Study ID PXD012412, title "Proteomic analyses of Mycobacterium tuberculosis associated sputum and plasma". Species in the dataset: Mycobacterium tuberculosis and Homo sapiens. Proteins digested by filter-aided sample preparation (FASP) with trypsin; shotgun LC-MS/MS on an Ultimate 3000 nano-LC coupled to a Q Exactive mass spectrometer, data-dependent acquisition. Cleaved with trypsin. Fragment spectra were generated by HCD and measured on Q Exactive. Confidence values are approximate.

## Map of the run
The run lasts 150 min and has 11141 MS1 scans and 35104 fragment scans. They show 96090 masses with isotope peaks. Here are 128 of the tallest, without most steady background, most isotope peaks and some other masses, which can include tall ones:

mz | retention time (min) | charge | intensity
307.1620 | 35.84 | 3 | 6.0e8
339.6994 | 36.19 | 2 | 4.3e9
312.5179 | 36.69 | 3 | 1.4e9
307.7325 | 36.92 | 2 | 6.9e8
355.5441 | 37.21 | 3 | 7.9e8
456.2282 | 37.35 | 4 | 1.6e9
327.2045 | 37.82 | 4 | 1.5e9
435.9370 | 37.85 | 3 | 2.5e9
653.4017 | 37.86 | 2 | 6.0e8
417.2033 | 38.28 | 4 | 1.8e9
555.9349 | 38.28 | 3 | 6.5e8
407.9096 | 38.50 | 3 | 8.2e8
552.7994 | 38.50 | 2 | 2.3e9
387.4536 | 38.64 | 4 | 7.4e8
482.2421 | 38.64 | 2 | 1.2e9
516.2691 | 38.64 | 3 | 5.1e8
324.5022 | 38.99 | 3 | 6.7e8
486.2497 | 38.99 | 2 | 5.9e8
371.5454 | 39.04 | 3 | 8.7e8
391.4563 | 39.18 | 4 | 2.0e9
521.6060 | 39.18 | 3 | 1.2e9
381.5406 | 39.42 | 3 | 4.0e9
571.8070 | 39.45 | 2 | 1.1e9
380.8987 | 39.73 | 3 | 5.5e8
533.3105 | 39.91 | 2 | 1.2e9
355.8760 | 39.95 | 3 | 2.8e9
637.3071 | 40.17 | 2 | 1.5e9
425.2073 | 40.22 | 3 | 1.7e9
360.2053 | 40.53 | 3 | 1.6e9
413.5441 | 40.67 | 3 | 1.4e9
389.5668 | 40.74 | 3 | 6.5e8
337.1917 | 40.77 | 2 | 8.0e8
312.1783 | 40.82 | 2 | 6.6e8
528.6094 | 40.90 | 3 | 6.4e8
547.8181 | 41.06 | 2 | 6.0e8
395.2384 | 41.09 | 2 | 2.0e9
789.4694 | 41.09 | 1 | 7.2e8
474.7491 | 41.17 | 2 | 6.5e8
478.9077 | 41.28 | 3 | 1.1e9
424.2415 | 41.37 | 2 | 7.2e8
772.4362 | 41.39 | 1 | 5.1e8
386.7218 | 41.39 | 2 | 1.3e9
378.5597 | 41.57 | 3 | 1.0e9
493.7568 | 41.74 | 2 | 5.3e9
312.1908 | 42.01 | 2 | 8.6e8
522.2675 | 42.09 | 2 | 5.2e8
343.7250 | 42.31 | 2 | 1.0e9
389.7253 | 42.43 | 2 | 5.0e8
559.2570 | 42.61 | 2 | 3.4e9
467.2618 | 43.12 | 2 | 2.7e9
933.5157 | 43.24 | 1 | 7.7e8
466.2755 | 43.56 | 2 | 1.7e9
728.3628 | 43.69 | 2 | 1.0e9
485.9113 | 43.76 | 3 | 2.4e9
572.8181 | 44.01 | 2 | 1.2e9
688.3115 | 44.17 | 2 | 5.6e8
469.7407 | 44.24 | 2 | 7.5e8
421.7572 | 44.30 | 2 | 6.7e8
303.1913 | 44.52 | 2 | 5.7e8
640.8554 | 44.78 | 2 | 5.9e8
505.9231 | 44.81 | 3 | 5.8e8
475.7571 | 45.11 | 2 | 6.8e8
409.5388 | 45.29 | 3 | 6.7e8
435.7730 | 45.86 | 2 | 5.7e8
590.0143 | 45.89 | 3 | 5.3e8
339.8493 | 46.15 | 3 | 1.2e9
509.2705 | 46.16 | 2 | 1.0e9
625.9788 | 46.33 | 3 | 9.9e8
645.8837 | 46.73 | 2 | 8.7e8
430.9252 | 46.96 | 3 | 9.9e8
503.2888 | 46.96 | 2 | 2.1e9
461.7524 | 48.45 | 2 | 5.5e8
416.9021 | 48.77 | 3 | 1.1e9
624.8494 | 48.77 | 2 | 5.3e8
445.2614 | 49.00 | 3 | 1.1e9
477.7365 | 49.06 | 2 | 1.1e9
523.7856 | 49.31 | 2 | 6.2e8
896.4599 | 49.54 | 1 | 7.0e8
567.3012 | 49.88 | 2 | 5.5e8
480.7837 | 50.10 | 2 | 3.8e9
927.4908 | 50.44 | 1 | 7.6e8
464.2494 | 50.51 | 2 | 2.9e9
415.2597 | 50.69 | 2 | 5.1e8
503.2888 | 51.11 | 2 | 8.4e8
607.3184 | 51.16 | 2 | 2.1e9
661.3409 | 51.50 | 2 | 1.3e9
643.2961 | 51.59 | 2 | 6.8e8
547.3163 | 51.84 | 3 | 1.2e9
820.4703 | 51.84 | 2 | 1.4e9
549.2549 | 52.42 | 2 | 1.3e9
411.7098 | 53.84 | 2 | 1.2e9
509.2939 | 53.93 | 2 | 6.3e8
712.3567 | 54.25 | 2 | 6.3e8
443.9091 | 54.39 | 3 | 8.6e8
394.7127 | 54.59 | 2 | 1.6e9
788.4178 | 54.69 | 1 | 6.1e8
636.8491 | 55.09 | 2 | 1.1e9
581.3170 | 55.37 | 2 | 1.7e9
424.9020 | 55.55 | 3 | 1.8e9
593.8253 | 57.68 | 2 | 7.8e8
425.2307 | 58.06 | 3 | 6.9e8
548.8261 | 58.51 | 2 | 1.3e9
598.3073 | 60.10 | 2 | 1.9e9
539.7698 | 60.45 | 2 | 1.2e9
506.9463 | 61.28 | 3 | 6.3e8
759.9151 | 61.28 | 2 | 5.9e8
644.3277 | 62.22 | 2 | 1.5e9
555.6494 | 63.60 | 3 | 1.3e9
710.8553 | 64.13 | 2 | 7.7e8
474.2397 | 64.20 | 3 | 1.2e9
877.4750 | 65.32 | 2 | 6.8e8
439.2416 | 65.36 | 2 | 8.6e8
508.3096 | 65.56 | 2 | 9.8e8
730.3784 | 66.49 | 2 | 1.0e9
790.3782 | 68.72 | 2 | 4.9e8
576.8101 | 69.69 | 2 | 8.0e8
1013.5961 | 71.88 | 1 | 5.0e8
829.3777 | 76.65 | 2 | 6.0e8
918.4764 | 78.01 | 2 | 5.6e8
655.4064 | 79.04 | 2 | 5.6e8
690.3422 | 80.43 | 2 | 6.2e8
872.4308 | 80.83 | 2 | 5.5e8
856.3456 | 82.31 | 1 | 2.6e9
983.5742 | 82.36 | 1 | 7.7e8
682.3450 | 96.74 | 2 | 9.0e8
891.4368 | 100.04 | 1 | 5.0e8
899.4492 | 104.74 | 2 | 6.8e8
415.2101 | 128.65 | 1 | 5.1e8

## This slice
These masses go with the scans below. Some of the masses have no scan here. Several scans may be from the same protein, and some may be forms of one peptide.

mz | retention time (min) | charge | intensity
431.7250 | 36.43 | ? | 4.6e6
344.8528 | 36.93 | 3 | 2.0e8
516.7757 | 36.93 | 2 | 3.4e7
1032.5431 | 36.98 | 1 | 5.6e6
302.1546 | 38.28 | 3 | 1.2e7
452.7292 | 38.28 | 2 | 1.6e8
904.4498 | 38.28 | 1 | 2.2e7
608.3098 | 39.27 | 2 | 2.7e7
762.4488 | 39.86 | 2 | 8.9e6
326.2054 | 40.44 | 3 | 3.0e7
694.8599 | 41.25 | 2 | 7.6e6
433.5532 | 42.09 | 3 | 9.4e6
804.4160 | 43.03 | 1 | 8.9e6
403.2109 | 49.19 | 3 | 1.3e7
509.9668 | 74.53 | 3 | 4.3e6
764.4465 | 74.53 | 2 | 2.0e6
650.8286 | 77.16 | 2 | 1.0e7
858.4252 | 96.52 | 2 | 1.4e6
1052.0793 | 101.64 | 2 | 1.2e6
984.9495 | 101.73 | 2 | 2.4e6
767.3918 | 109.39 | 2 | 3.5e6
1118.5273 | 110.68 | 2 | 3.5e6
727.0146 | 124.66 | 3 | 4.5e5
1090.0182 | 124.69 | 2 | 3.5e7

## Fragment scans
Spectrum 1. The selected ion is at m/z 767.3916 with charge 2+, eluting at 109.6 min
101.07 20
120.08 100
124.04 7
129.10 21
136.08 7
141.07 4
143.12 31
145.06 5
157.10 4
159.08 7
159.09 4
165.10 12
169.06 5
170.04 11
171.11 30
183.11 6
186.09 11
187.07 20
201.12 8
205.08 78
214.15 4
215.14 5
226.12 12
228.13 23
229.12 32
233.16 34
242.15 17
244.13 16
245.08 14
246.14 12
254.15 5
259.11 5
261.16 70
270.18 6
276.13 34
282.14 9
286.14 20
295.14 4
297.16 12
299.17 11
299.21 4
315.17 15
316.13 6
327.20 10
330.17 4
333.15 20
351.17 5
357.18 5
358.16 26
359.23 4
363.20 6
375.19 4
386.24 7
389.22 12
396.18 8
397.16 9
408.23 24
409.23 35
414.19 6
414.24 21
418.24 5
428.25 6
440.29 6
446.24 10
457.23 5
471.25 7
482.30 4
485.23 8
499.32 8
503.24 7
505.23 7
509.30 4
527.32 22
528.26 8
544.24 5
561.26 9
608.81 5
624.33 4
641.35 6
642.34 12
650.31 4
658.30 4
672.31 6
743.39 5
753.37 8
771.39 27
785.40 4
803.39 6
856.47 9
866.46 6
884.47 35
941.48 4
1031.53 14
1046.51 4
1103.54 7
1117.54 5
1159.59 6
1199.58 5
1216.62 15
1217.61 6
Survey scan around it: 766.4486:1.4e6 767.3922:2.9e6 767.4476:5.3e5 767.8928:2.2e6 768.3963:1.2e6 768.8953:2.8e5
Peak annotations: [(120.08, "imm(F)"), (205.08, "y2"), (884.47, "b8"), (771.39, "b7"), (358.16, "internal-IDE"), (527.32, "b5"), (286.14, "internal-GLD"), (101.07, "imm(Q)"), (333.15, "internal-FQG"), (187.07, "y2-H2O"), (244.13, "b2"), (1216.62, "b11"), (315.17, "b3"), (1031.53, "b9"), (389.22, "internal-IFQ"), (297.16, "b3-H2O"), (226.12, "b2-H2O"), (642.34, "b6"), (299.17, "internal-QGL"), (446.24, "internal-IFQG"), (856.47, "a8"), (499.32, "a5"), (485.23, "y5-H2O"), (753.37, "b7-H2O"), (505.23, "internal-DEIF"), (471.25, "internal-IDEI"), (503.24, "y5"), (866.46, "b8-H2O"), (1159.59, "b10"), (608.81, "b11²⁺"), (1199.58, "b11-NH3"), (357.18, "y4-H2O"), (743.39, "a7"), (457.23, "internal-VIDE"), (375.19, "y4"), (624.33, "b6-H2O"), (509.30, "b5-H2O"), (299.21, "internal-KAV"), (650.31, "y6")]
Peptide candidates: {"DKAVIDEIFQGLDA": 0.99}
Protein: Protein S100-A12 (S100A12, P80511)

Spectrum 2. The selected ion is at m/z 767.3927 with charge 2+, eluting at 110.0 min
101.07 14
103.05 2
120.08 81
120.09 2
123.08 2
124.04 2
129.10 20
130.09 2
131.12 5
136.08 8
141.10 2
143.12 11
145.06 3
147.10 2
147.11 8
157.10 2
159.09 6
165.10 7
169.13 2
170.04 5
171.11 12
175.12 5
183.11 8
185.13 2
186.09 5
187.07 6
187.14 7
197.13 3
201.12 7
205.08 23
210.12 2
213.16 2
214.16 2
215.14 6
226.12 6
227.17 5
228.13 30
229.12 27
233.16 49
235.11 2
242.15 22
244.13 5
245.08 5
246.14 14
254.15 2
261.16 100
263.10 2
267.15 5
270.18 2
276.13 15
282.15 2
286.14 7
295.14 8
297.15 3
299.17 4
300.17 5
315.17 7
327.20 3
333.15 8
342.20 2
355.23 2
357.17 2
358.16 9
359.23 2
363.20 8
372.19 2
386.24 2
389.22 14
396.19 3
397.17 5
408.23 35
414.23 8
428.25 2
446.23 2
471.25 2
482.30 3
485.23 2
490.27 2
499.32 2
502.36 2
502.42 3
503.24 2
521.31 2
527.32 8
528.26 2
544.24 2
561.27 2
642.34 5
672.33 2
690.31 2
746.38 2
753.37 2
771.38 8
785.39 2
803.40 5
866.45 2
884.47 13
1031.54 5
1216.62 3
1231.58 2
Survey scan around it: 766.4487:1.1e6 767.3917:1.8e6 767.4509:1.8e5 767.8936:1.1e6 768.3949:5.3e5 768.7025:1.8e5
Same precursor as scan 1 and at about the same time. Recurring here: that scan's b5, b6, b7, b8, b9, b11, y2 and y5.
Peak annotations: [(120.08, "imm(F)"), (205.08, "y2"), (389.22, "internal-IFQ"), (101.07, "imm(Q)"), (884.47, "b8"), (358.16, "internal-IDE"), (333.15, "internal-FQG"), (414.23, "b4"), (527.32, "b5"), (771.38, "b7"), (286.14, "internal-GLD"), (315.17, "b3"), (187.07, "y2-H2O"), (226.12, "b2-H2O"), (1031.54, "b9"), (642.34, "b6"), (244.13, "b2"), (299.17, "internal-QGL"), (297.15, "b3-H2O"), (1216.62, "b11"), (485.23, "y5-H2O"), (746.38, "y7-NH3"), (357.17, "y4-H2O"), (753.37, "b7-H2O"), (386.24, "a4"), (503.24, "y5"), (499.32, "a5"), (446.23, "internal-IFQG")]
Peptide candidates: {"DKAVIDEIFQGLDA": 0.99}
Protein: Protein S100-A12 (S100A12, P80511)

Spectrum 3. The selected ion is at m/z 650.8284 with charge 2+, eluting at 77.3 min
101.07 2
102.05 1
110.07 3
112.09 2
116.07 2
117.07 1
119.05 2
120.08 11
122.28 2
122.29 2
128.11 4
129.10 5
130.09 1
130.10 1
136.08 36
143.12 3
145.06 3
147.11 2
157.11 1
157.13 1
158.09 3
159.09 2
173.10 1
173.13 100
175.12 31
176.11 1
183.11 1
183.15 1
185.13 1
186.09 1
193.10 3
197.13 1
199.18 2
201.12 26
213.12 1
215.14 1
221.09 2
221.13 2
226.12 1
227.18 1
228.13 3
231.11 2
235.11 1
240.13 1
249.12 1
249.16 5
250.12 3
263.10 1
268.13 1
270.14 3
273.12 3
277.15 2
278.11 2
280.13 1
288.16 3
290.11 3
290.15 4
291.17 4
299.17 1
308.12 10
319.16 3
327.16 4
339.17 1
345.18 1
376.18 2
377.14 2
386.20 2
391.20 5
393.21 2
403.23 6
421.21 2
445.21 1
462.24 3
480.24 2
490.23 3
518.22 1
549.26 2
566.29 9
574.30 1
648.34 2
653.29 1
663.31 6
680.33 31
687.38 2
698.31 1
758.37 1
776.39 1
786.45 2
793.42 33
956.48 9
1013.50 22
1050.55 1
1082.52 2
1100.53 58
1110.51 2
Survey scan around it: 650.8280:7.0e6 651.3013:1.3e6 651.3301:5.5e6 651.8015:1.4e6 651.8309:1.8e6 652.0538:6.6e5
Peak annotations: nothing assigned
Peptide candidates: unknown

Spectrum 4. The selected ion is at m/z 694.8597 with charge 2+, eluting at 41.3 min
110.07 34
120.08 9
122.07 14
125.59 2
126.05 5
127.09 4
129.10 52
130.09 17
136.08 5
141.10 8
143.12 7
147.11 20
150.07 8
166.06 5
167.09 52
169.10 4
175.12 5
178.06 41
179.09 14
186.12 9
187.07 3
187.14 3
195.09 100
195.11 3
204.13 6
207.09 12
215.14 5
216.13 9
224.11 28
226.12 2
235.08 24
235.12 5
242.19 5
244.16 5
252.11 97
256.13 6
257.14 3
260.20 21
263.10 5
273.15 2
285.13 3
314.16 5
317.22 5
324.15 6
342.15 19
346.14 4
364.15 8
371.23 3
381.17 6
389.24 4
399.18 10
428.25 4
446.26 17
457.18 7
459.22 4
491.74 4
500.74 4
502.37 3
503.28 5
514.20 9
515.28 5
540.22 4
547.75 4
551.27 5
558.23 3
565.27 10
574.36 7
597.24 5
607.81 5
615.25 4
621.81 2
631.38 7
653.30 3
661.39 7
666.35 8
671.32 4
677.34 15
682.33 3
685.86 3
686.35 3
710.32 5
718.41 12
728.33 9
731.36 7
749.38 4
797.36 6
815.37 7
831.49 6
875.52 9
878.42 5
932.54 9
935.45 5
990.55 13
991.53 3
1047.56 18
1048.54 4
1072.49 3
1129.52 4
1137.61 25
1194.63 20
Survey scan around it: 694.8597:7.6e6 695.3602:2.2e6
Peak annotations: nothing assigned
Peptide candidates: unidentified

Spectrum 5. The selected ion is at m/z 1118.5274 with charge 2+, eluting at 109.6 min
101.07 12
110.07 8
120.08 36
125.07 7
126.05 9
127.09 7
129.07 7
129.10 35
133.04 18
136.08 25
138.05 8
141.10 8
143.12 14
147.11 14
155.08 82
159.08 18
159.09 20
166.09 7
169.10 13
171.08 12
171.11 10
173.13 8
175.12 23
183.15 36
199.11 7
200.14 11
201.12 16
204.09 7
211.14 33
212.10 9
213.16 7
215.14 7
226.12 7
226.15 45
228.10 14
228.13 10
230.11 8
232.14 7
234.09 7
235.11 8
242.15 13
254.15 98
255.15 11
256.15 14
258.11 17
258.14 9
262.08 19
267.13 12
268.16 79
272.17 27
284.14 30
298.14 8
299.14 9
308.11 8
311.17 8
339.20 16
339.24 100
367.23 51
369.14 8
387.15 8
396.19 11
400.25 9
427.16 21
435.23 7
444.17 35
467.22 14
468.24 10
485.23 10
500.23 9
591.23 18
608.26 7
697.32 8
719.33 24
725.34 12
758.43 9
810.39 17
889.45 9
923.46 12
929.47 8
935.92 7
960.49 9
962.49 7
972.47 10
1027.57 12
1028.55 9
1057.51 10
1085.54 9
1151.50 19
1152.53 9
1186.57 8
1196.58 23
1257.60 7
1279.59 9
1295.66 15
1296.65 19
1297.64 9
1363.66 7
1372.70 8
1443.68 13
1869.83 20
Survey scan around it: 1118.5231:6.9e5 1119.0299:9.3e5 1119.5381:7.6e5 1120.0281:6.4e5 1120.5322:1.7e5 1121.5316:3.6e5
Peak annotations: [(339.24, "a4"), (254.15, "internal-PGV"), (268.16, "b3"), (367.23, "b4"), (120.08, "imm(F)"), (183.15, "a2"), (444.17, "internal-PWC[Carbamidomethyl]"), (211.14, "b2"), (719.33, "internal-PWC[Carbamidomethyl]FK"), (427.16, "y3"), (1869.83, "y14"), (159.09, "imm(W)"), (1151.50, "y9"), (591.23, "internal-PWC[Carbamidomethyl]F"), (133.04, "imm(C(cam))"), (810.39, "b7"), (339.20, "internal-PLQ"), (101.07, "imm(Q)"), (267.13, "y2"), (725.34, "internal-PLQE[Carbamidomethyl]AE"), (1279.59, "y10"), (1085.54, "b9"), (369.14, "internal-E[Carbamidomethyl]AE-H2O"), (387.15, "internal-E[Carbamidomethyl]AE"), (166.09, "y1")]
Peptide candidates: {"IPGVPWC[Carbamidomethyl]FKPLQE[Carbamidomethyl]AEC[Carbamidomethyl]TF": 0.35, "IPGVPWC[Carbamidomethyl]FKPLQEAE[Carbamidomethyl]C[Carbamidomethyl]TF": 0.35, "anything else": 0.30}
Protein: Trefoil factor 3 (TFF3, Q07654), if the peptide is right

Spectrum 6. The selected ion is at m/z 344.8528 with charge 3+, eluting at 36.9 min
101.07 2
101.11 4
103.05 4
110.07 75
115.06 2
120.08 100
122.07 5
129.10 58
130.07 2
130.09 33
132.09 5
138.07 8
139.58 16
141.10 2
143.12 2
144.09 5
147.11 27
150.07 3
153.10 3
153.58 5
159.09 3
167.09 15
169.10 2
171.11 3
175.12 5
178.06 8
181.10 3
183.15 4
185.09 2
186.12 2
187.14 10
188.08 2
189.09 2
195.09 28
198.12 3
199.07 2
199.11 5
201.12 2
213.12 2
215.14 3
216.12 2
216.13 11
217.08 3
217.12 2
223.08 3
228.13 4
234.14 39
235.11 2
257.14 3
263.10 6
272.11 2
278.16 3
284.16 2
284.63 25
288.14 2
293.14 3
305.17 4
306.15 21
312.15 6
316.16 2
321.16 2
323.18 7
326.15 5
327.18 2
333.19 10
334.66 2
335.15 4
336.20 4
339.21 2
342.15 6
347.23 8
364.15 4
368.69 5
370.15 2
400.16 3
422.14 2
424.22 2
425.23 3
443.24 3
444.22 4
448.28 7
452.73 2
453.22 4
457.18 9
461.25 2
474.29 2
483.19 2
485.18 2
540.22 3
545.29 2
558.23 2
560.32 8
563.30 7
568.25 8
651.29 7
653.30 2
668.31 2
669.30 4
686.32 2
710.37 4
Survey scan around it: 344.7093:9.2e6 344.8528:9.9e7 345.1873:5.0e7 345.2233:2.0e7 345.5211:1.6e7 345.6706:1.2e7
Peak annotations: [(120.08, "imm(F)"), (110.07, "imm(H)"), (129.10, "y1-H2O"), (234.14, "y2"), (130.09, "y1-NH3"), (195.09, "internal-GH"), (147.11, "y1"), (284.63, "b5-NH3²⁺"), (306.15, "b3-NH3"), (167.09, "internal-GH-CO"), (216.13, "y2-H2O"), (187.14, "internal-TL-CO"), (457.18, "internal-GHFD"), (347.23, "y3"), (568.25, "b5-NH3"), (323.18, "b3"), (448.28, "y4"), (563.30, "y5"), (342.15, "internal-GHF"), (263.10, "internal-FD"), (153.58, "b3-NH3²⁺"), (453.22, "b4-NH3"), (669.30, "b6-NH3"), (710.37, "y6"), (305.17, "b3-H2O"), (335.15, "b6-NH3²⁺"), (364.15, "internal-FDT"), (101.11, "a1"), (215.14, "internal-TL"), (217.08, "internal-DT"), (400.16, "internal-HFD"), (293.14, "b5²⁺"), (334.66, "b6-H2O²⁺"), (235.11, "internal-FD-CO"), (217.12, "y2-NH3"), (189.09, "internal-DT-CO"), (686.32, "b6"), (545.29, "y5-H2O"), (201.12, "internal-LS"), (668.31, "b6-H2O"), (186.12, "b2"), (424.22, "y7²⁺"), (452.73, "y8²⁺"), (169.10, "b2-NH3"), (199.07, "internal-DT-H2O")]
Peptide candidates: {"KGHFDTLSK": 0.99}
Protein: Protein S100-A12 (S100A12, P80511)

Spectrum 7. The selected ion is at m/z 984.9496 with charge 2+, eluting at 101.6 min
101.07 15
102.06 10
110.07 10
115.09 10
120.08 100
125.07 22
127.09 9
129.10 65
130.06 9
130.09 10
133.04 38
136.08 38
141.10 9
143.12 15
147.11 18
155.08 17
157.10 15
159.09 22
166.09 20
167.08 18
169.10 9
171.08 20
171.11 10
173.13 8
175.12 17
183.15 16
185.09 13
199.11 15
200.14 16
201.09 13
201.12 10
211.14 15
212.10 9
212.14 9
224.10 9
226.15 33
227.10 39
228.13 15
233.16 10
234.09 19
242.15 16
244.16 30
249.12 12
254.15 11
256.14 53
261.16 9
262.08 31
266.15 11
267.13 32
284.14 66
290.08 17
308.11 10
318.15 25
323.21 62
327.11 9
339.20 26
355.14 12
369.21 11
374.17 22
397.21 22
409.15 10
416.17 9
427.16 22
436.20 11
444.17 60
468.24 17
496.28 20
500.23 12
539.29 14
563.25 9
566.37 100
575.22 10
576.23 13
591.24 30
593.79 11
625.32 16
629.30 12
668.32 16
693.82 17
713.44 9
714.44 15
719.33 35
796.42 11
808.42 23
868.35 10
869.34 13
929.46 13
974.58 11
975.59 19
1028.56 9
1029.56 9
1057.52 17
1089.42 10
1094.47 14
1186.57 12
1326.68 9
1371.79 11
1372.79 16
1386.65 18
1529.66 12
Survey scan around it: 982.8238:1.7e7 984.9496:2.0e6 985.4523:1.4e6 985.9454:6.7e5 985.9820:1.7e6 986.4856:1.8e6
Peak annotations: [(120.08, "imm(F)"), (129.10, "a2"), (133.04, "imm(C(cam))"), (226.15, "a3"), (267.13, "y2"), (159.09, "imm(W)"), (427.16, "y3"), (166.09, "y1"), (157.10, "b2"), (101.07, "imm(Q)"), (1094.47, "y9"), (1529.66, "y12"), (249.12, "y2-H2O"), (254.15, "b3"), (102.06, "imm(E)"), (409.15, "y3-H2O")]
Peptide candidates: {"GVPWC[Carbamidomethyl]FKPLQEAEC[Carbamidomethyl]TF": 0.75, "anything else": 0.25}
Protein: Trefoil factor 3 (TFF3, Q07654), if the peptide is right

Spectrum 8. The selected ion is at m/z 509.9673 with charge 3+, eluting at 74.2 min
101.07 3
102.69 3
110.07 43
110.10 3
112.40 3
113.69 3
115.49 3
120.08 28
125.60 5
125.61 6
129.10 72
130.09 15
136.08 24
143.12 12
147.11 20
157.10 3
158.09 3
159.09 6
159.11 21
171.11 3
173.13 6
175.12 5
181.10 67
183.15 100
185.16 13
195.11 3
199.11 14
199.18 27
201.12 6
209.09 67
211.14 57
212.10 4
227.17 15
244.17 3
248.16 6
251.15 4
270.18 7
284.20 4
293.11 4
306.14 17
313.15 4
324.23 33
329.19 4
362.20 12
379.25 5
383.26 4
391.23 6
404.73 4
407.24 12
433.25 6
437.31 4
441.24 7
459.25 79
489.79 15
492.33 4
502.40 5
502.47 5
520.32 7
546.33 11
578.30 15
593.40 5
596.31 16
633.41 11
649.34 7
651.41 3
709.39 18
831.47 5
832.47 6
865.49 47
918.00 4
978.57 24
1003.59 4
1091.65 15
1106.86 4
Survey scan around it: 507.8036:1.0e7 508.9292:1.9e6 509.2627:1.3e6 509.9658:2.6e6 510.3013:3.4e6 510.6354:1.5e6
Peak annotations: [(183.15, "internal-PL-CO"), (459.25, "y4"), (129.10, "y1-H2O"), (209.09, "b2-H2O"), (211.14, "internal-PL"), (865.49, "y8"), (110.07, "imm(H)"), (324.23, "internal-PLL"), (199.18, "internal-LL-CO"), (978.57, "y9"), (147.11, "y1"), (709.39, "y6"), (306.14, "b3-H2O"), (596.31, "y5"), (578.30, "y5-H2O"), (1091.65, "y10"), (489.79, "y9²⁺"), (227.17, "internal-LL"), (130.09, "y1-NH3"), (199.11, "a2"), (407.24, "internal-GVLH"), (362.20, "y3"), (143.12, "internal-LG-CO"), (546.33, "y10²⁺"), (270.18, "internal-LGV"), (441.24, "y4-H2O"), (433.25, "y8²⁺"), (248.16, "y2"), (593.40, "internal-PLLLGV"), (383.26, "internal-LLGV"), (404.73, "y7²⁺"), (284.20, "internal-LLG"), (212.10, "internal-PN"), (313.15, "internal-PNT"), (437.31, "internal-PLLL"), (157.10, "internal-GV"), (651.41, "y12²⁺"), (171.11, "internal-LG"), (195.11, "internal-PP")]
Peptide candidates: {"EPPLLLGVLHPNTK": 0.99}
Protein: Adipocyte plasma membrane-associated protein (APMAP, Q9HDC9)

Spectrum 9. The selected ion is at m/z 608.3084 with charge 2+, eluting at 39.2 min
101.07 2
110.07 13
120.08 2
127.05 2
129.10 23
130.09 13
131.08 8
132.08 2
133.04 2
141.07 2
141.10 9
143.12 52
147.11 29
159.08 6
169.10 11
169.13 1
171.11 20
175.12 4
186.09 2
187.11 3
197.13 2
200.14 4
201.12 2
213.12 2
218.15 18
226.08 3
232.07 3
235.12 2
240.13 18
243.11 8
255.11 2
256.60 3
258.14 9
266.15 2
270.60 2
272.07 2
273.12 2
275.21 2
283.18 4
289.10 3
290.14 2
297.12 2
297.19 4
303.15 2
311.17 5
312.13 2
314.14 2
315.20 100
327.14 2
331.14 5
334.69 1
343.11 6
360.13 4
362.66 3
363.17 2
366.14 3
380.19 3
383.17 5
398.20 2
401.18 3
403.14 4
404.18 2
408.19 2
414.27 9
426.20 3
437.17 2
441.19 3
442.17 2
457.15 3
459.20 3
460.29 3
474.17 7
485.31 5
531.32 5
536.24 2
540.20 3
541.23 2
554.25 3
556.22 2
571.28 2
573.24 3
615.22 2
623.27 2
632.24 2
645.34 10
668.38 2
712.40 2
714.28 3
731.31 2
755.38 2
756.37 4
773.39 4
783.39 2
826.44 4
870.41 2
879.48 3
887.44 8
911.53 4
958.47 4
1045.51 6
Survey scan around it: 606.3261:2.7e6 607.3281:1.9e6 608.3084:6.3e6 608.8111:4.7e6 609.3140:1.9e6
Peak annotations: [(315.20, "y3"), (143.12, "a2"), (147.11, "y1"), (129.10, "y1-H2O"), (171.11, "b2"), (240.13, "b3-H2O"), (218.15, "y2"), (130.09, "y1-NH3"), (169.10, "internal-PA"), (645.34, "y6"), (414.27, "y4"), (258.14, "b3"), (141.10, "internal-PA-CO"), (887.44, "y8"), (131.08, "internal-SA-CO"), (243.11, "internal-NQ"), (474.17, "internal-ANQC[Carbamidomethyl]"), (1045.51, "y10"), (159.08, "internal-SA"), (331.14, "internal-C[Carbamidomethyl]AV"), (311.17, "b4-H2O"), (485.31, "y5"), (297.19, "y3-H2O"), (403.14, "internal-NQC[Carbamidomethyl]"), (773.39, "y7"), (200.14, "y2-H2O"), (756.37, "y7-NH3"), (958.47, "y9"), (360.13, "internal-QC[Carbamidomethyl]A"), (232.07, "internal-C[Carbamidomethyl]A"), (714.28, "b7-NH3"), (401.18, "internal-SANQ"), (289.10, "internal-QC[Carbamidomethyl]"), (459.20, "internal-QC[Carbamidomethyl]AV"), (426.20, "b5-NH3"), (554.25, "b6-NH3"), (273.12, "internal-SAN"), (101.07, "imm(Q)"), (197.13, "internal-VP"), (731.31, "b7"), (133.04, "imm(C(cam))"), (870.41, "y8-NH3"), (201.12, "y2-NH3"), (571.28, "b6"), (314.14, "internal-ANQ"), (141.07, "internal-SA-H2O"), (186.09, "internal-AN"), (255.11, "internal-SAN-H2O"), (169.13, "internal-VP-CO")]
Peptide candidates: {"GLSANQC[Carbamidomethyl]AVPAK": 0.99}
Protein: Trefoil factor 3 (TFF3, Q07654)

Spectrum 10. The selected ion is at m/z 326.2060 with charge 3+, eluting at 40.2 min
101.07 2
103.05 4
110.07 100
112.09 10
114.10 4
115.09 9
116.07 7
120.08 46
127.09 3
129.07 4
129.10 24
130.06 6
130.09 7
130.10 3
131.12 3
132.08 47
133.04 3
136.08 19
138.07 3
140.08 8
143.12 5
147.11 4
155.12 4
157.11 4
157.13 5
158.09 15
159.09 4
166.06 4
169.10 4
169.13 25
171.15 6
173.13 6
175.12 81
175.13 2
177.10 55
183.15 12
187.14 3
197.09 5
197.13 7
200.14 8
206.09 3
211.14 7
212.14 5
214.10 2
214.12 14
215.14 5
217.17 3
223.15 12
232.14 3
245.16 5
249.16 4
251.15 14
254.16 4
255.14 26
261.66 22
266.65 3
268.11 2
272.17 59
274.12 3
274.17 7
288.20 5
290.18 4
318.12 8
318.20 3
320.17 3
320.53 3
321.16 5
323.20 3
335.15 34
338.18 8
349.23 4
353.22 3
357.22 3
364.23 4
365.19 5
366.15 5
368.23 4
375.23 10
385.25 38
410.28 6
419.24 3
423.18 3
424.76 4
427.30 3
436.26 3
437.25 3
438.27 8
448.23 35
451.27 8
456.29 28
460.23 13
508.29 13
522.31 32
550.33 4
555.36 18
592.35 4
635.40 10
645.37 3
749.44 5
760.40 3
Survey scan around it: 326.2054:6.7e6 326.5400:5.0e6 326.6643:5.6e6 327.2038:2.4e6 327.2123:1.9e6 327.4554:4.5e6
Peak annotations: [(110.07, "imm(H)"), (175.12, "y1"), (272.17, "y2"), (385.25, "y3"), (522.31, "y4"), (255.14, "y2-NH3"), (261.66, "y4²⁺"), (158.09, "y1-NH3"), (635.40, "y5"), (375.23, "y6²⁺"), (112.09, "imm(R-NH3)"), (438.27, "b4-NH3"), (211.14, "b2-NH3"), (365.19, "internal-NLH"), (749.44, "y6"), (157.11, "y1-H2O"), (368.23, "y3-NH3"), (254.16, "y2-H2O"), (592.35, "b5"), (364.23, "internal-LHL"), (424.76, "y7²⁺"), (318.20, "y5²⁺"), (320.53, "p-NH3³⁺")]
Peptide candidates: {"KVNLHLPR": 0.99}
Protein: Serpin B13 (SERPINB13, Q9UIV8)

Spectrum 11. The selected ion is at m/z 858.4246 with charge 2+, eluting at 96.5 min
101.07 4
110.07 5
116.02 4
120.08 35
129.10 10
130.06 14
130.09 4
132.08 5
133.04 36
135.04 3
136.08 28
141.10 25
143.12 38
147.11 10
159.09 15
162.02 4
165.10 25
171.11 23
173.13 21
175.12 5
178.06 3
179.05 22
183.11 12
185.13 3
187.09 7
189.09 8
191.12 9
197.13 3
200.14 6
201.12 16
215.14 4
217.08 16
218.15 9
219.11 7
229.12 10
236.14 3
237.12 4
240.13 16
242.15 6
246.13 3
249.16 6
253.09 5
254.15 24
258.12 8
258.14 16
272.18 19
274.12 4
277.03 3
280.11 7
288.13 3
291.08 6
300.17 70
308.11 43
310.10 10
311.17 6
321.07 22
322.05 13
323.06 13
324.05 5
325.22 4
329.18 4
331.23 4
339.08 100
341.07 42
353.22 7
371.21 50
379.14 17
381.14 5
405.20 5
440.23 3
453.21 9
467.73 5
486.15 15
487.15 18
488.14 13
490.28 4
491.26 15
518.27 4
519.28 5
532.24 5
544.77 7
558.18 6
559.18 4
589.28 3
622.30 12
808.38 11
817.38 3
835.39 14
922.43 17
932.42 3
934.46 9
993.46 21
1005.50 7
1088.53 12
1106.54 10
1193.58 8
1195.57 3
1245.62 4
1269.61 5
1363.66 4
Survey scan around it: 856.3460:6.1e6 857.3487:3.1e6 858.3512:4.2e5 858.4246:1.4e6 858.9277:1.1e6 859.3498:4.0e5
Peak annotations: [(136.08, "imm(Y)"), (173.13, "a2"), (201.12, "b2"), (835.39, "b8"), (183.11, "b2-H2O"), (1088.53, "b11-H2O"), (1106.54, "b11"), (229.12, "y2-H2O"), (934.46, "b9"), (453.21, "b4"), (1005.50, "b10"), (544.77, "b11-H2O²⁺"), (1269.61, "b12"), (110.07, "imm(H)"), (467.73, "b9²⁺"), (817.38, "b8-H2O")]
Peptide candidates: {"SLHDPDGLVATYISEV": 0.65, "anything else": 0.35}
Protein: Adipocyte plasma membrane-associated protein (APMAP, Q9HDC9), if the peptide is right

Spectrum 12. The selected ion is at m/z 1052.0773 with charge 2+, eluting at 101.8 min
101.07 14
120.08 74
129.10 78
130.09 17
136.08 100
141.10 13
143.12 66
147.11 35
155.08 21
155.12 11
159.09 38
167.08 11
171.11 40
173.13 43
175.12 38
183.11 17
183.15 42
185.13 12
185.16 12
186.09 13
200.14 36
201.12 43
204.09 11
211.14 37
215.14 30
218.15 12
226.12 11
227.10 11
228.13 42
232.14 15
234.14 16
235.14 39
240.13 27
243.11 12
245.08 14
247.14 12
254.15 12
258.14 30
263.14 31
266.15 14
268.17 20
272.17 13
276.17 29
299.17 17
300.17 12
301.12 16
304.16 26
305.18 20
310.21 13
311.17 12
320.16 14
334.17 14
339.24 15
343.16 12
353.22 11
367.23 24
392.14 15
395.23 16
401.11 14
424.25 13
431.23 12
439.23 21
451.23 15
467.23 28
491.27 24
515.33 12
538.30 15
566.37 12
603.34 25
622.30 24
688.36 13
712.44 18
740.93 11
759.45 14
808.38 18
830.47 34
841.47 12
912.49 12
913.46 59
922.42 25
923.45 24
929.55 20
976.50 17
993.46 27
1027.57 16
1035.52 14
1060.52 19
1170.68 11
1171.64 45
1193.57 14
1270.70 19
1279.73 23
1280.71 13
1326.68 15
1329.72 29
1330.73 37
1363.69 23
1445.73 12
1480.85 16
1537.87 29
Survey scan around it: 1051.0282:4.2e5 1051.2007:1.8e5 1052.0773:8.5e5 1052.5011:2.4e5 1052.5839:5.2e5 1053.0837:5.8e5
Peak annotations: [(136.08, "imm(Y)"), (129.10, "y1-H2O"), (120.08, "imm(F)"), (1171.64, "y11"), (235.14, "a2"), (147.11, "y1"), (830.47, "y8"), (263.14, "b2"), (1537.87, "y15"), (467.23, "b4"), (304.16, "internal-VFG"), (603.34, "y6"), (367.23, "internal-VGPL"), (439.23, "a4"), (268.17, "internal-GPL"), (305.18, "y3"), (929.55, "y9"), (1270.70, "y12"), (299.17, "internal-INA"), (130.09, "y1-NH3"), (234.14, "y2"), (1480.85, "y14"), (101.07, "imm(Q)"), (310.21, "internal-PLV"), (424.25, "internal-PLVN"), (311.17, "internal-GVGP"), (254.15, "internal-VGP"), (912.49, "y18-NH3²⁺"), (740.93, "y14²⁺")]
Peptide candidates: {"YVFGVGPLVNQVNINALASK": 0.99}
Protein: Complement factor B (CFB, P00751)

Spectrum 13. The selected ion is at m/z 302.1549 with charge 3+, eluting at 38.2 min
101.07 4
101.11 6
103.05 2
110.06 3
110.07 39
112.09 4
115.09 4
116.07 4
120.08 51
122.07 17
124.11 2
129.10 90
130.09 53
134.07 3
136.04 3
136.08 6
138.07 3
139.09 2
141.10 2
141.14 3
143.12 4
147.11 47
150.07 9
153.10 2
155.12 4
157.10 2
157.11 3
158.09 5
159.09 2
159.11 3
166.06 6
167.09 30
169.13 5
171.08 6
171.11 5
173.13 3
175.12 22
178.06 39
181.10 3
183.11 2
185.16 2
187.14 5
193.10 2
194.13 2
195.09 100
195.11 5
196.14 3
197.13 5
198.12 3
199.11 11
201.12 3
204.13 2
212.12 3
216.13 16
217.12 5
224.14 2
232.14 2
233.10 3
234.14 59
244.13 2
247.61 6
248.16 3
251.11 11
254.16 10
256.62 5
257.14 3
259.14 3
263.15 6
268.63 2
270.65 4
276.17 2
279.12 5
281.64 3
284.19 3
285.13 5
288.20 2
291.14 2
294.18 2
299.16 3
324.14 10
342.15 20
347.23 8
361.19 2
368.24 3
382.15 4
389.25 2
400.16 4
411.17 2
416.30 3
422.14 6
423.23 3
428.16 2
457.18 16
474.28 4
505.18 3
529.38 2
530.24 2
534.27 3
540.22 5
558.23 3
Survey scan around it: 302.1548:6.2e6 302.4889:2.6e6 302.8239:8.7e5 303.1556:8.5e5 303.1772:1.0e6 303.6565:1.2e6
Against scan 6, the neutral mass is about 128.09 Da lighter. Recurring here: scan 6's y1, y2 and y3. Moved by the same mass: scan 6's b3 to 195.09 (b2 here), b6 to 558.23 (b5 here).
Peak annotations: [(195.09, "b2"), (129.10, "y1-H2O"), (234.14, "y2"), (130.09, "y1-NH3"), (120.08, "imm(F)"), (147.11, "y1"), (110.07, "imm(H)"), (167.09, "a2"), (342.15, "b3"), (216.13, "y2-H2O"), (457.18, "b4"), (324.14, "b3-H2O"), (347.23, "y3"), (101.11, "imm(K)"), (285.13, "internal-HF"), (217.12, "y2-NH3"), (540.22, "b5-H2O"), (400.16, "internal-HFD"), (558.23, "b5"), (201.12, "internal-LS"), (173.13, "internal-LS-CO"), (257.14, "internal-HF-CO"), (530.24, "a5"), (183.11, "internal-LS-H2O")]
Peptide candidates: {"GHFDTLSK": 0.99}
Protein: Protein S100-A12 (S100A12, P80511)

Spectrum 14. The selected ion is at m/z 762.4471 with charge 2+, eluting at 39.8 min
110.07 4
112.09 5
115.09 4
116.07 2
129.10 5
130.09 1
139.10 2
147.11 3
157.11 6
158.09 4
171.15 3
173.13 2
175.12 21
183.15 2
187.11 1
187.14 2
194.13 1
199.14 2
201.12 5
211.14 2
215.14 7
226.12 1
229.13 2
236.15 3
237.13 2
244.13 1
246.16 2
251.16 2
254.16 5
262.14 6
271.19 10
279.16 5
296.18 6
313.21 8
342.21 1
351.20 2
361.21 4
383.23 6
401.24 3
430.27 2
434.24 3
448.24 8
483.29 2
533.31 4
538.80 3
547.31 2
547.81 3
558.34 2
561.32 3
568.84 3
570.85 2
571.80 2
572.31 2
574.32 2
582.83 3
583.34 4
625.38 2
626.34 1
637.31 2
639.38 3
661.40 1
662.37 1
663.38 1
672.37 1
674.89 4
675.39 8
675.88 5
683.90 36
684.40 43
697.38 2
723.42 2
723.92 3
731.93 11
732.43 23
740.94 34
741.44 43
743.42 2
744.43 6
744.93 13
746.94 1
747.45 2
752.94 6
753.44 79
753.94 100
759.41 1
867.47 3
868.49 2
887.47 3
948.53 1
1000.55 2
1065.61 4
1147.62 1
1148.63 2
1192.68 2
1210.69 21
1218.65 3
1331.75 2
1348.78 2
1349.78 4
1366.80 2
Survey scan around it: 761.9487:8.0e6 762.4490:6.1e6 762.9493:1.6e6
Peak annotations: [(753.94, "p-NH3²⁺ 13C"), (753.44, "p-NH3²⁺"), (684.40, "y13²⁺ 13C"), (683.90, "y13²⁺"), (175.12, "y1"), (1210.69, "y12"), (675.39, "y13-NH3²⁺"), (313.21, "b2"), (157.11, "y1-H2O"), (296.18, "b2-NH3"), (752.94, "p-H2O²⁺"), (112.09, "imm(R-NH3)"), (674.89, "b13²⁺"), (158.09, "y1-NH3"), (1349.78, "y13-NH3"), (583.34, "b11²⁺ 13C"), (582.83, "b11²⁺"), (538.80, "b10-NH3²⁺"), (547.81, "b10²⁺ 13C"), (639.38, "b12²⁺"), (887.47, "y9"), (1366.80, "y13"), (574.32, "b11-NH3²⁺"), (747.45, "b7-NH3"), (1000.55, "y10"), (229.13, "y2-NH3"), (547.31, "b10²⁺"), (246.16, "y2"), (1331.75, "b13-NH3"), (483.29, "b9²⁺"), (1348.78, "b13"), (1148.63, "b11-NH3 13C"), (1192.68, "y12-H2O"), (558.34, "y5"), (430.27, "y4"), (1147.62, "b11-NH3"), (342.21, "y3-NH3"), (948.53, "b9-NH3"), (759.41, "y7"), (672.37, "y6")]
Peptide candidates: {"RRPLLGASNQALAR isolated at M+1": 0.99}
Protein: Eosinophil peroxidase (EPX, P11678)

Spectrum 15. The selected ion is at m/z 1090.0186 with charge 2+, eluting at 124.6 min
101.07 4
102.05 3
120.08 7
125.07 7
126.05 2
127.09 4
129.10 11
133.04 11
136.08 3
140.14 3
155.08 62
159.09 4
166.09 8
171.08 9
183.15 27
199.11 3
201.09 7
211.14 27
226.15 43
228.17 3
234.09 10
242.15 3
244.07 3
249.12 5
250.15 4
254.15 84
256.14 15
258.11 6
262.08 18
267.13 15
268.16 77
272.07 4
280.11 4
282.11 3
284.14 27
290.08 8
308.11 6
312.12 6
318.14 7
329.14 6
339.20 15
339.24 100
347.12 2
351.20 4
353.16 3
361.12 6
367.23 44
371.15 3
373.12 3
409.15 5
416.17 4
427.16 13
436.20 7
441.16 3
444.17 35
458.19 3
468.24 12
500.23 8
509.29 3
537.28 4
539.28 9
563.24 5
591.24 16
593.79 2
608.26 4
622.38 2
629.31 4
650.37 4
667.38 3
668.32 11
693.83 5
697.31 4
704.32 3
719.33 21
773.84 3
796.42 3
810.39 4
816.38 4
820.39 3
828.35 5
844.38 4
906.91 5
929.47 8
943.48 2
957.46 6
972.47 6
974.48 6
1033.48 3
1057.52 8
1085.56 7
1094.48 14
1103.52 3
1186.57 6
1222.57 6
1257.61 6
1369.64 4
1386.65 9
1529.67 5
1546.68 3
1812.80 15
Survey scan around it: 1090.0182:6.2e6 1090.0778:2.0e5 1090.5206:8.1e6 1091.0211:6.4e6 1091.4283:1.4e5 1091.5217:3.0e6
Peak annotations: [(339.24, "a4"), (254.15, "internal-PGV"), (268.16, "b3"), (367.23, "b4"), (444.17, "internal-PWC[Carbamidomethyl]"), (183.15, "a2"), (211.14, "b2"), (719.33, "internal-PWC[Carbamidomethyl]FK"), (591.24, "internal-PWC[Carbamidomethyl]F"), (1812.80, "y14"), (339.20, "internal-PLQ"), (267.13, "y2"), (1094.48, "y9"), (427.16, "y3"), (468.24, "internal-PLQE"), (133.04, "imm(C(cam))"), (668.32, "internal-PLQEAE"), (539.28, "internal-PLQEA"), (929.47, "a8"), (166.09, "y1"), (120.08, "imm(F)"), (1085.56, "b9"), (436.20, "internal-C[Carbamidomethyl]FK"), (1222.57, "y10"), (957.46, "b8"), (329.14, "internal-QEA"), (361.12, "internal-AEC[Carbamidomethyl]"), (906.91, "y14²⁺"), (409.15, "y3-H2O"), (249.12, "y2-H2O"), (1529.67, "y12"), (159.09, "imm(W)"), (537.28, "internal-PGVPW"), (697.31, "internal-PGVPWC[Carbamidomethyl]"), (101.07, "imm(Q)"), (250.15, "b3-H2O"), (1369.64, "y11"), (351.20, "internal-PGVP"), (816.38, "internal-PWC[Carbamidomethyl]FKP"), (810.39, "b7"), (102.05, "imm(E)"), (458.19, "internal-QEAE"), (1033.48, "y17²⁺")]
Peptide candidates: {"IPGVPWC[Carbamidomethyl]FKPLQEAEC[Carbamidomethyl]TF": 0.99}
Protein: Trefoil factor 3 (TFF3, Q07654)

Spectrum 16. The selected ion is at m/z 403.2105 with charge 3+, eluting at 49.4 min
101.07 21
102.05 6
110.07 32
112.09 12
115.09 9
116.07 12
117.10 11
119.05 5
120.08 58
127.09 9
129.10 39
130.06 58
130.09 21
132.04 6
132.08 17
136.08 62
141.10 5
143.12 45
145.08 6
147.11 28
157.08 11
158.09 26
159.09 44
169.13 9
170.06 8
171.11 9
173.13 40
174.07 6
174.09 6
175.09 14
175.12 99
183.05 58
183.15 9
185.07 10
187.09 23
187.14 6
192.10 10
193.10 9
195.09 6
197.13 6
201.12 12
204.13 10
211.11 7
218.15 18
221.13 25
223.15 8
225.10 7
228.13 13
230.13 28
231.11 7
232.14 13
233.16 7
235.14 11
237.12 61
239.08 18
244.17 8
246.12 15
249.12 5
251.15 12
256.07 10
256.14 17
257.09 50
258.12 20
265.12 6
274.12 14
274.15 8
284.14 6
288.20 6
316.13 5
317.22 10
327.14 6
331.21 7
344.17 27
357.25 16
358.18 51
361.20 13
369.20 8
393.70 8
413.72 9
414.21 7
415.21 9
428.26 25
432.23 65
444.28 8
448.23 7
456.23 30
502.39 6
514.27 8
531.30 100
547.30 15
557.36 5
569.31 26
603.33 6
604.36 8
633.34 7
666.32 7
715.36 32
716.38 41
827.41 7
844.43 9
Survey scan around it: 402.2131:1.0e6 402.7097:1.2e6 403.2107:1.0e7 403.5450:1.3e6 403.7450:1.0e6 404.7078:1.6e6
Peak annotations: [(175.12, "y1"), (136.08, "imm(Y)"), (237.12, "a2"), (120.08, "imm(F)"), (716.38, "y6"), (110.07, "imm(H)"), (456.23, "y4"), (158.09, "y1-NH3"), (569.31, "y5"), (101.07, "imm(Q)"), (232.14, "y2"), (112.09, "imm(R-NH3)"), (413.72, "y7-H2O²⁺"), (844.43, "y7"), (369.20, "y3"), (414.21, "y7-NH3²⁺"), (827.41, "y7-NH3"), (265.12, "b2")]
Peptide candidates: {"TYVQFLSHGR": 0.99}
Protein: Myeloid-associated differentiation marker (MYADM, Q96S97)

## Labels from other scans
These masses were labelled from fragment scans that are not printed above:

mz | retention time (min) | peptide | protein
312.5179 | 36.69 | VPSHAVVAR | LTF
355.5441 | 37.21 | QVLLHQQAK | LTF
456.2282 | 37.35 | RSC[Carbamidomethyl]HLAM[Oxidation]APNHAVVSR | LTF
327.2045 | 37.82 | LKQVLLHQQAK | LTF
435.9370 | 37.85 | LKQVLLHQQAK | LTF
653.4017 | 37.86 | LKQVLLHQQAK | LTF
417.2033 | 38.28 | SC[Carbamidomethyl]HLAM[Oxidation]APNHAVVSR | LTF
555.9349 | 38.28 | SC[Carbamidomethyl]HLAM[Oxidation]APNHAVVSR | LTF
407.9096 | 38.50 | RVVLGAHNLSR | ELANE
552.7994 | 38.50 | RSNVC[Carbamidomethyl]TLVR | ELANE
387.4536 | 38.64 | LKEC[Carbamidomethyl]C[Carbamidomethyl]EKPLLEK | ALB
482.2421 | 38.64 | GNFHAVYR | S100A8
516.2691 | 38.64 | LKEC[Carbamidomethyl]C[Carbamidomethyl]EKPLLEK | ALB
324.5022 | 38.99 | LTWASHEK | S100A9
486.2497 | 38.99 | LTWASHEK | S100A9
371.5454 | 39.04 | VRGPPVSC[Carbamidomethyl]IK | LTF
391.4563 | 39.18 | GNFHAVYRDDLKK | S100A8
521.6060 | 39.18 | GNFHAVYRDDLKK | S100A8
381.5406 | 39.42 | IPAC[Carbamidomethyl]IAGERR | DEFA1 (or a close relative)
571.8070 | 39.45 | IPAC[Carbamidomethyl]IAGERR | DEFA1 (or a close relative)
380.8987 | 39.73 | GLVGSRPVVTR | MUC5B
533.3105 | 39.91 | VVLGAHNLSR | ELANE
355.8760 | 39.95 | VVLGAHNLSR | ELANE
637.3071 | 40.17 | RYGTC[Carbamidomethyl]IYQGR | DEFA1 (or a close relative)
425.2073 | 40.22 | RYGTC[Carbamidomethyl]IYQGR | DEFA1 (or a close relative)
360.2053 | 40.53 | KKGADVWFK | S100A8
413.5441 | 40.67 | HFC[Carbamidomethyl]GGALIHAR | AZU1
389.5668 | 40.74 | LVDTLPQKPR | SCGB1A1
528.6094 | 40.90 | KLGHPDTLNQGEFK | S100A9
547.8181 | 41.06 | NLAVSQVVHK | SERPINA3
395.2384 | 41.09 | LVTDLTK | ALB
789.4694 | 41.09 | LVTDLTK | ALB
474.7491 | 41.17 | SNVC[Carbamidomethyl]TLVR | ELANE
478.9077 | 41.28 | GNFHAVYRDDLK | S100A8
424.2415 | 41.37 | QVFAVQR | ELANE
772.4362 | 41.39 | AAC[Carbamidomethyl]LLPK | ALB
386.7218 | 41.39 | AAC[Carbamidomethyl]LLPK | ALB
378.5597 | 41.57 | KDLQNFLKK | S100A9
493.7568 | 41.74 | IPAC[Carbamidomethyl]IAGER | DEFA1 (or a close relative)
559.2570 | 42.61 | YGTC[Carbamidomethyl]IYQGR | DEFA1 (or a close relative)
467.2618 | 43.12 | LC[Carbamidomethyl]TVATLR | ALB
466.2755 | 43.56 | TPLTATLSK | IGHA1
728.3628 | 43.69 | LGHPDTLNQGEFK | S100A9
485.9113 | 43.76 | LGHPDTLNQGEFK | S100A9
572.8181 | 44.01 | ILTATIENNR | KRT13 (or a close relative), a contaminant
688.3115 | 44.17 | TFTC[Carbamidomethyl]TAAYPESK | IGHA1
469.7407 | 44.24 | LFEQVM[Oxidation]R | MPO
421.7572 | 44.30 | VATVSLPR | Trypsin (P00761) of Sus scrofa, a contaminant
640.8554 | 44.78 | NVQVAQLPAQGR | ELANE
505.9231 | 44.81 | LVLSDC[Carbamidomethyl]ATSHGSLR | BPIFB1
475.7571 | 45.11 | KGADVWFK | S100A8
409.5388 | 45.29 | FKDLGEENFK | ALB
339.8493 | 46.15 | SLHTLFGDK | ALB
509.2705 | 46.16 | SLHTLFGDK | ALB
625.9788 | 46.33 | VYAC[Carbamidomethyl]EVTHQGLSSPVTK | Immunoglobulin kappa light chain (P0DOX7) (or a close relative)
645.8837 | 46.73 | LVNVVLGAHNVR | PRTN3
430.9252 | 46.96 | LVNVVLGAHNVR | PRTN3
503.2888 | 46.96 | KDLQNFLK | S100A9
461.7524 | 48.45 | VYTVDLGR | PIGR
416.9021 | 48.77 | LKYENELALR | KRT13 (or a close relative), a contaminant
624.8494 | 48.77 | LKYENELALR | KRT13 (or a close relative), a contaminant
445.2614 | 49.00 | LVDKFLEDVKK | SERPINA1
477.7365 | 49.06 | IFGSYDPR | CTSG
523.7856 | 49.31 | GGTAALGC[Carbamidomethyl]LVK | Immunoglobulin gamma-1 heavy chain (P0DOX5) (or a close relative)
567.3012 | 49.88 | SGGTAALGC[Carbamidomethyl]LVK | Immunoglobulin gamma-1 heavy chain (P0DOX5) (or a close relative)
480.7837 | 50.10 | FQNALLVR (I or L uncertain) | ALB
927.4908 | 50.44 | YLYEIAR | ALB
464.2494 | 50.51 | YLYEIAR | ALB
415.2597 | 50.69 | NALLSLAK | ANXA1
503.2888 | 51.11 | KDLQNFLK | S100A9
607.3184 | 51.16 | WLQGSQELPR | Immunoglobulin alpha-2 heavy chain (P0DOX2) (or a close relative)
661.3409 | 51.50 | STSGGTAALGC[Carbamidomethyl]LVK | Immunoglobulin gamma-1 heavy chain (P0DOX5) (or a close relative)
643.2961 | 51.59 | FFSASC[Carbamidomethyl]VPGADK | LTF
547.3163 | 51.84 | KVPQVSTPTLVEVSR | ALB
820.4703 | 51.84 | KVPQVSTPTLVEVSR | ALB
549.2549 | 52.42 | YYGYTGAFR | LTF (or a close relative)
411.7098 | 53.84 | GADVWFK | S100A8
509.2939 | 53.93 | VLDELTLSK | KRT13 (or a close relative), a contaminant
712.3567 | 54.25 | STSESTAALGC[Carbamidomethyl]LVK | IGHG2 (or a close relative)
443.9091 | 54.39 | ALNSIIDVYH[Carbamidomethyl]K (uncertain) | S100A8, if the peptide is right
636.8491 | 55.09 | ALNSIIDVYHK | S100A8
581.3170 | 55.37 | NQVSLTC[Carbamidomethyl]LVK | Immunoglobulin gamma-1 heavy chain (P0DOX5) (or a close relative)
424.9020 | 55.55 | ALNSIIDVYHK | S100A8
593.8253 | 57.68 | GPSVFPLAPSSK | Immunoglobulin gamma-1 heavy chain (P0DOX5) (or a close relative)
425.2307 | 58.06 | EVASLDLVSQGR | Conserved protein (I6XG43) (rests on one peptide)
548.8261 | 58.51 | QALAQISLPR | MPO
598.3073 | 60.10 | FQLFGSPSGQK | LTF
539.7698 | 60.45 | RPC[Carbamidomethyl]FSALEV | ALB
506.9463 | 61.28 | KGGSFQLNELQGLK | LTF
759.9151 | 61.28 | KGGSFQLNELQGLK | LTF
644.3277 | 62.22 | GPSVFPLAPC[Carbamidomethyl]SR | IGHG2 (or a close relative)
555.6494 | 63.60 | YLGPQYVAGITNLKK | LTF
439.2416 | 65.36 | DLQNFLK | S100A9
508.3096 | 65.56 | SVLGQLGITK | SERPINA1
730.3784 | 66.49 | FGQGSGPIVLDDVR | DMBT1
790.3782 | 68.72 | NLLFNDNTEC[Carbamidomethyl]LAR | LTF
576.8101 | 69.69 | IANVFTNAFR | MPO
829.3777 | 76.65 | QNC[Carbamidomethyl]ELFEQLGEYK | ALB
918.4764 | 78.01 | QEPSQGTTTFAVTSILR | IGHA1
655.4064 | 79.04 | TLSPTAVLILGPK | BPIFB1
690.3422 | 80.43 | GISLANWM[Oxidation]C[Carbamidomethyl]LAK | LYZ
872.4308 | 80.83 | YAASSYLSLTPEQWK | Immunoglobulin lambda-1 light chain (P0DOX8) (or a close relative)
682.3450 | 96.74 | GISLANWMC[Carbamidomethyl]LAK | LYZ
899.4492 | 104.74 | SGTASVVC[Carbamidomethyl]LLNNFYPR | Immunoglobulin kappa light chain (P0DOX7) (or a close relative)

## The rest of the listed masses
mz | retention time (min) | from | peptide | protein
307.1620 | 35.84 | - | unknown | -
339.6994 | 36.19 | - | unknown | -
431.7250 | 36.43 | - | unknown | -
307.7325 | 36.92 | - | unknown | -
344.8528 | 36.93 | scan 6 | KGHFDTLSK | S100A12
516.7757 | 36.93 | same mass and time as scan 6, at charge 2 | KGHFDTLSK | S100A12
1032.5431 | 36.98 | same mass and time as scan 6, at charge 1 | KGHFDTLSK | S100A12
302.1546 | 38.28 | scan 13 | GHFDTLSK | S100A12
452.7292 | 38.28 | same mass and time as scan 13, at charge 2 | GHFDTLSK | S100A12
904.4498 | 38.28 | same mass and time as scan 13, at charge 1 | GHFDTLSK | S100A12
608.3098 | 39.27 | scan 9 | GLSANQC[Carbamidomethyl]AVPAK | TFF3
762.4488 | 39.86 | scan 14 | RRPLLGASNQALAR isolated at M+1 | EPX
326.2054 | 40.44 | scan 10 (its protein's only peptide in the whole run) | KVNLHLPR | SERPINB13 (rests on one peptide)
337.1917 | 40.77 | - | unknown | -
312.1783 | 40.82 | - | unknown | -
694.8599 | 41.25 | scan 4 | unknown | -
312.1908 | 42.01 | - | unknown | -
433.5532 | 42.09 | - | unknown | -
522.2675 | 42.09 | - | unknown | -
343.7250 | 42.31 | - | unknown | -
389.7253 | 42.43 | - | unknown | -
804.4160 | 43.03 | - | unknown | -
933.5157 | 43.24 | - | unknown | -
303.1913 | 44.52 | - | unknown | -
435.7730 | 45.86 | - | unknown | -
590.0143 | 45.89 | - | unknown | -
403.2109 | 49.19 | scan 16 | TYVQFLSHGR | MYADM
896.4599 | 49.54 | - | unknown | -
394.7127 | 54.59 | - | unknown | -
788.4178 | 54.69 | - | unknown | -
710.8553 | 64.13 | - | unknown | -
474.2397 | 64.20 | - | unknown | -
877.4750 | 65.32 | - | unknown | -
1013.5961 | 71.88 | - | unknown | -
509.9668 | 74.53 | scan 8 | EPPLLLGVLHPNTK | APMAP
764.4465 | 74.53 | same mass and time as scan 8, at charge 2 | EPPLLLGVLHPNTK | APMAP
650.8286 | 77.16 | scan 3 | unknown | -
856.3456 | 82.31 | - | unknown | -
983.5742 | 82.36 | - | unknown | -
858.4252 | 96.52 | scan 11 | SLHDPDGLVATYISEV (uncertain) | APMAP, if the peptide is right
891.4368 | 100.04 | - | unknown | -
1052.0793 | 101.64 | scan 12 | YVFGVGPLVNQVNINALASK | CFB
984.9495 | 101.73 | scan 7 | GVPWC[Carbamidomethyl]FKPLQEAEC[Carbamidomethyl]TF (uncertain) | TFF3, if the peptide is right
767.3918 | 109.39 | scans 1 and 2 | DKAVIDEIFQGLDA | S100A12
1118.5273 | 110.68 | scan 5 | IPGVPWC[Carbamidomethyl]FKPLQE[Carbamidomethyl]AEC[Carbamidomethyl]TF (only a guess) | TFF3, if the peptide is right
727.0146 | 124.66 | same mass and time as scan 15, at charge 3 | IPGVPWC[Carbamidomethyl]FKPLQEAEC[Carbamidomethyl]TF | TFF3
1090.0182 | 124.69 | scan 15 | IPGVPWC[Carbamidomethyl]FKPLQEAEC[Carbamidomethyl]TF | TFF3
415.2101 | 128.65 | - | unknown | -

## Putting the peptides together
- Scans 1, 2, 6 and 13: 3 peptides of Protein S100-A12 (S100A12, P80511). These scans cover residues 22-30 and 50-63 of its 92 residues.
- Scans 9 and 15: 2 peptides of Trefoil factor 3 (TFF3, Q07654). These scans cover residues 26-37 and 63-80 of its 80 residues. Scans 5 and 7 may belong here too.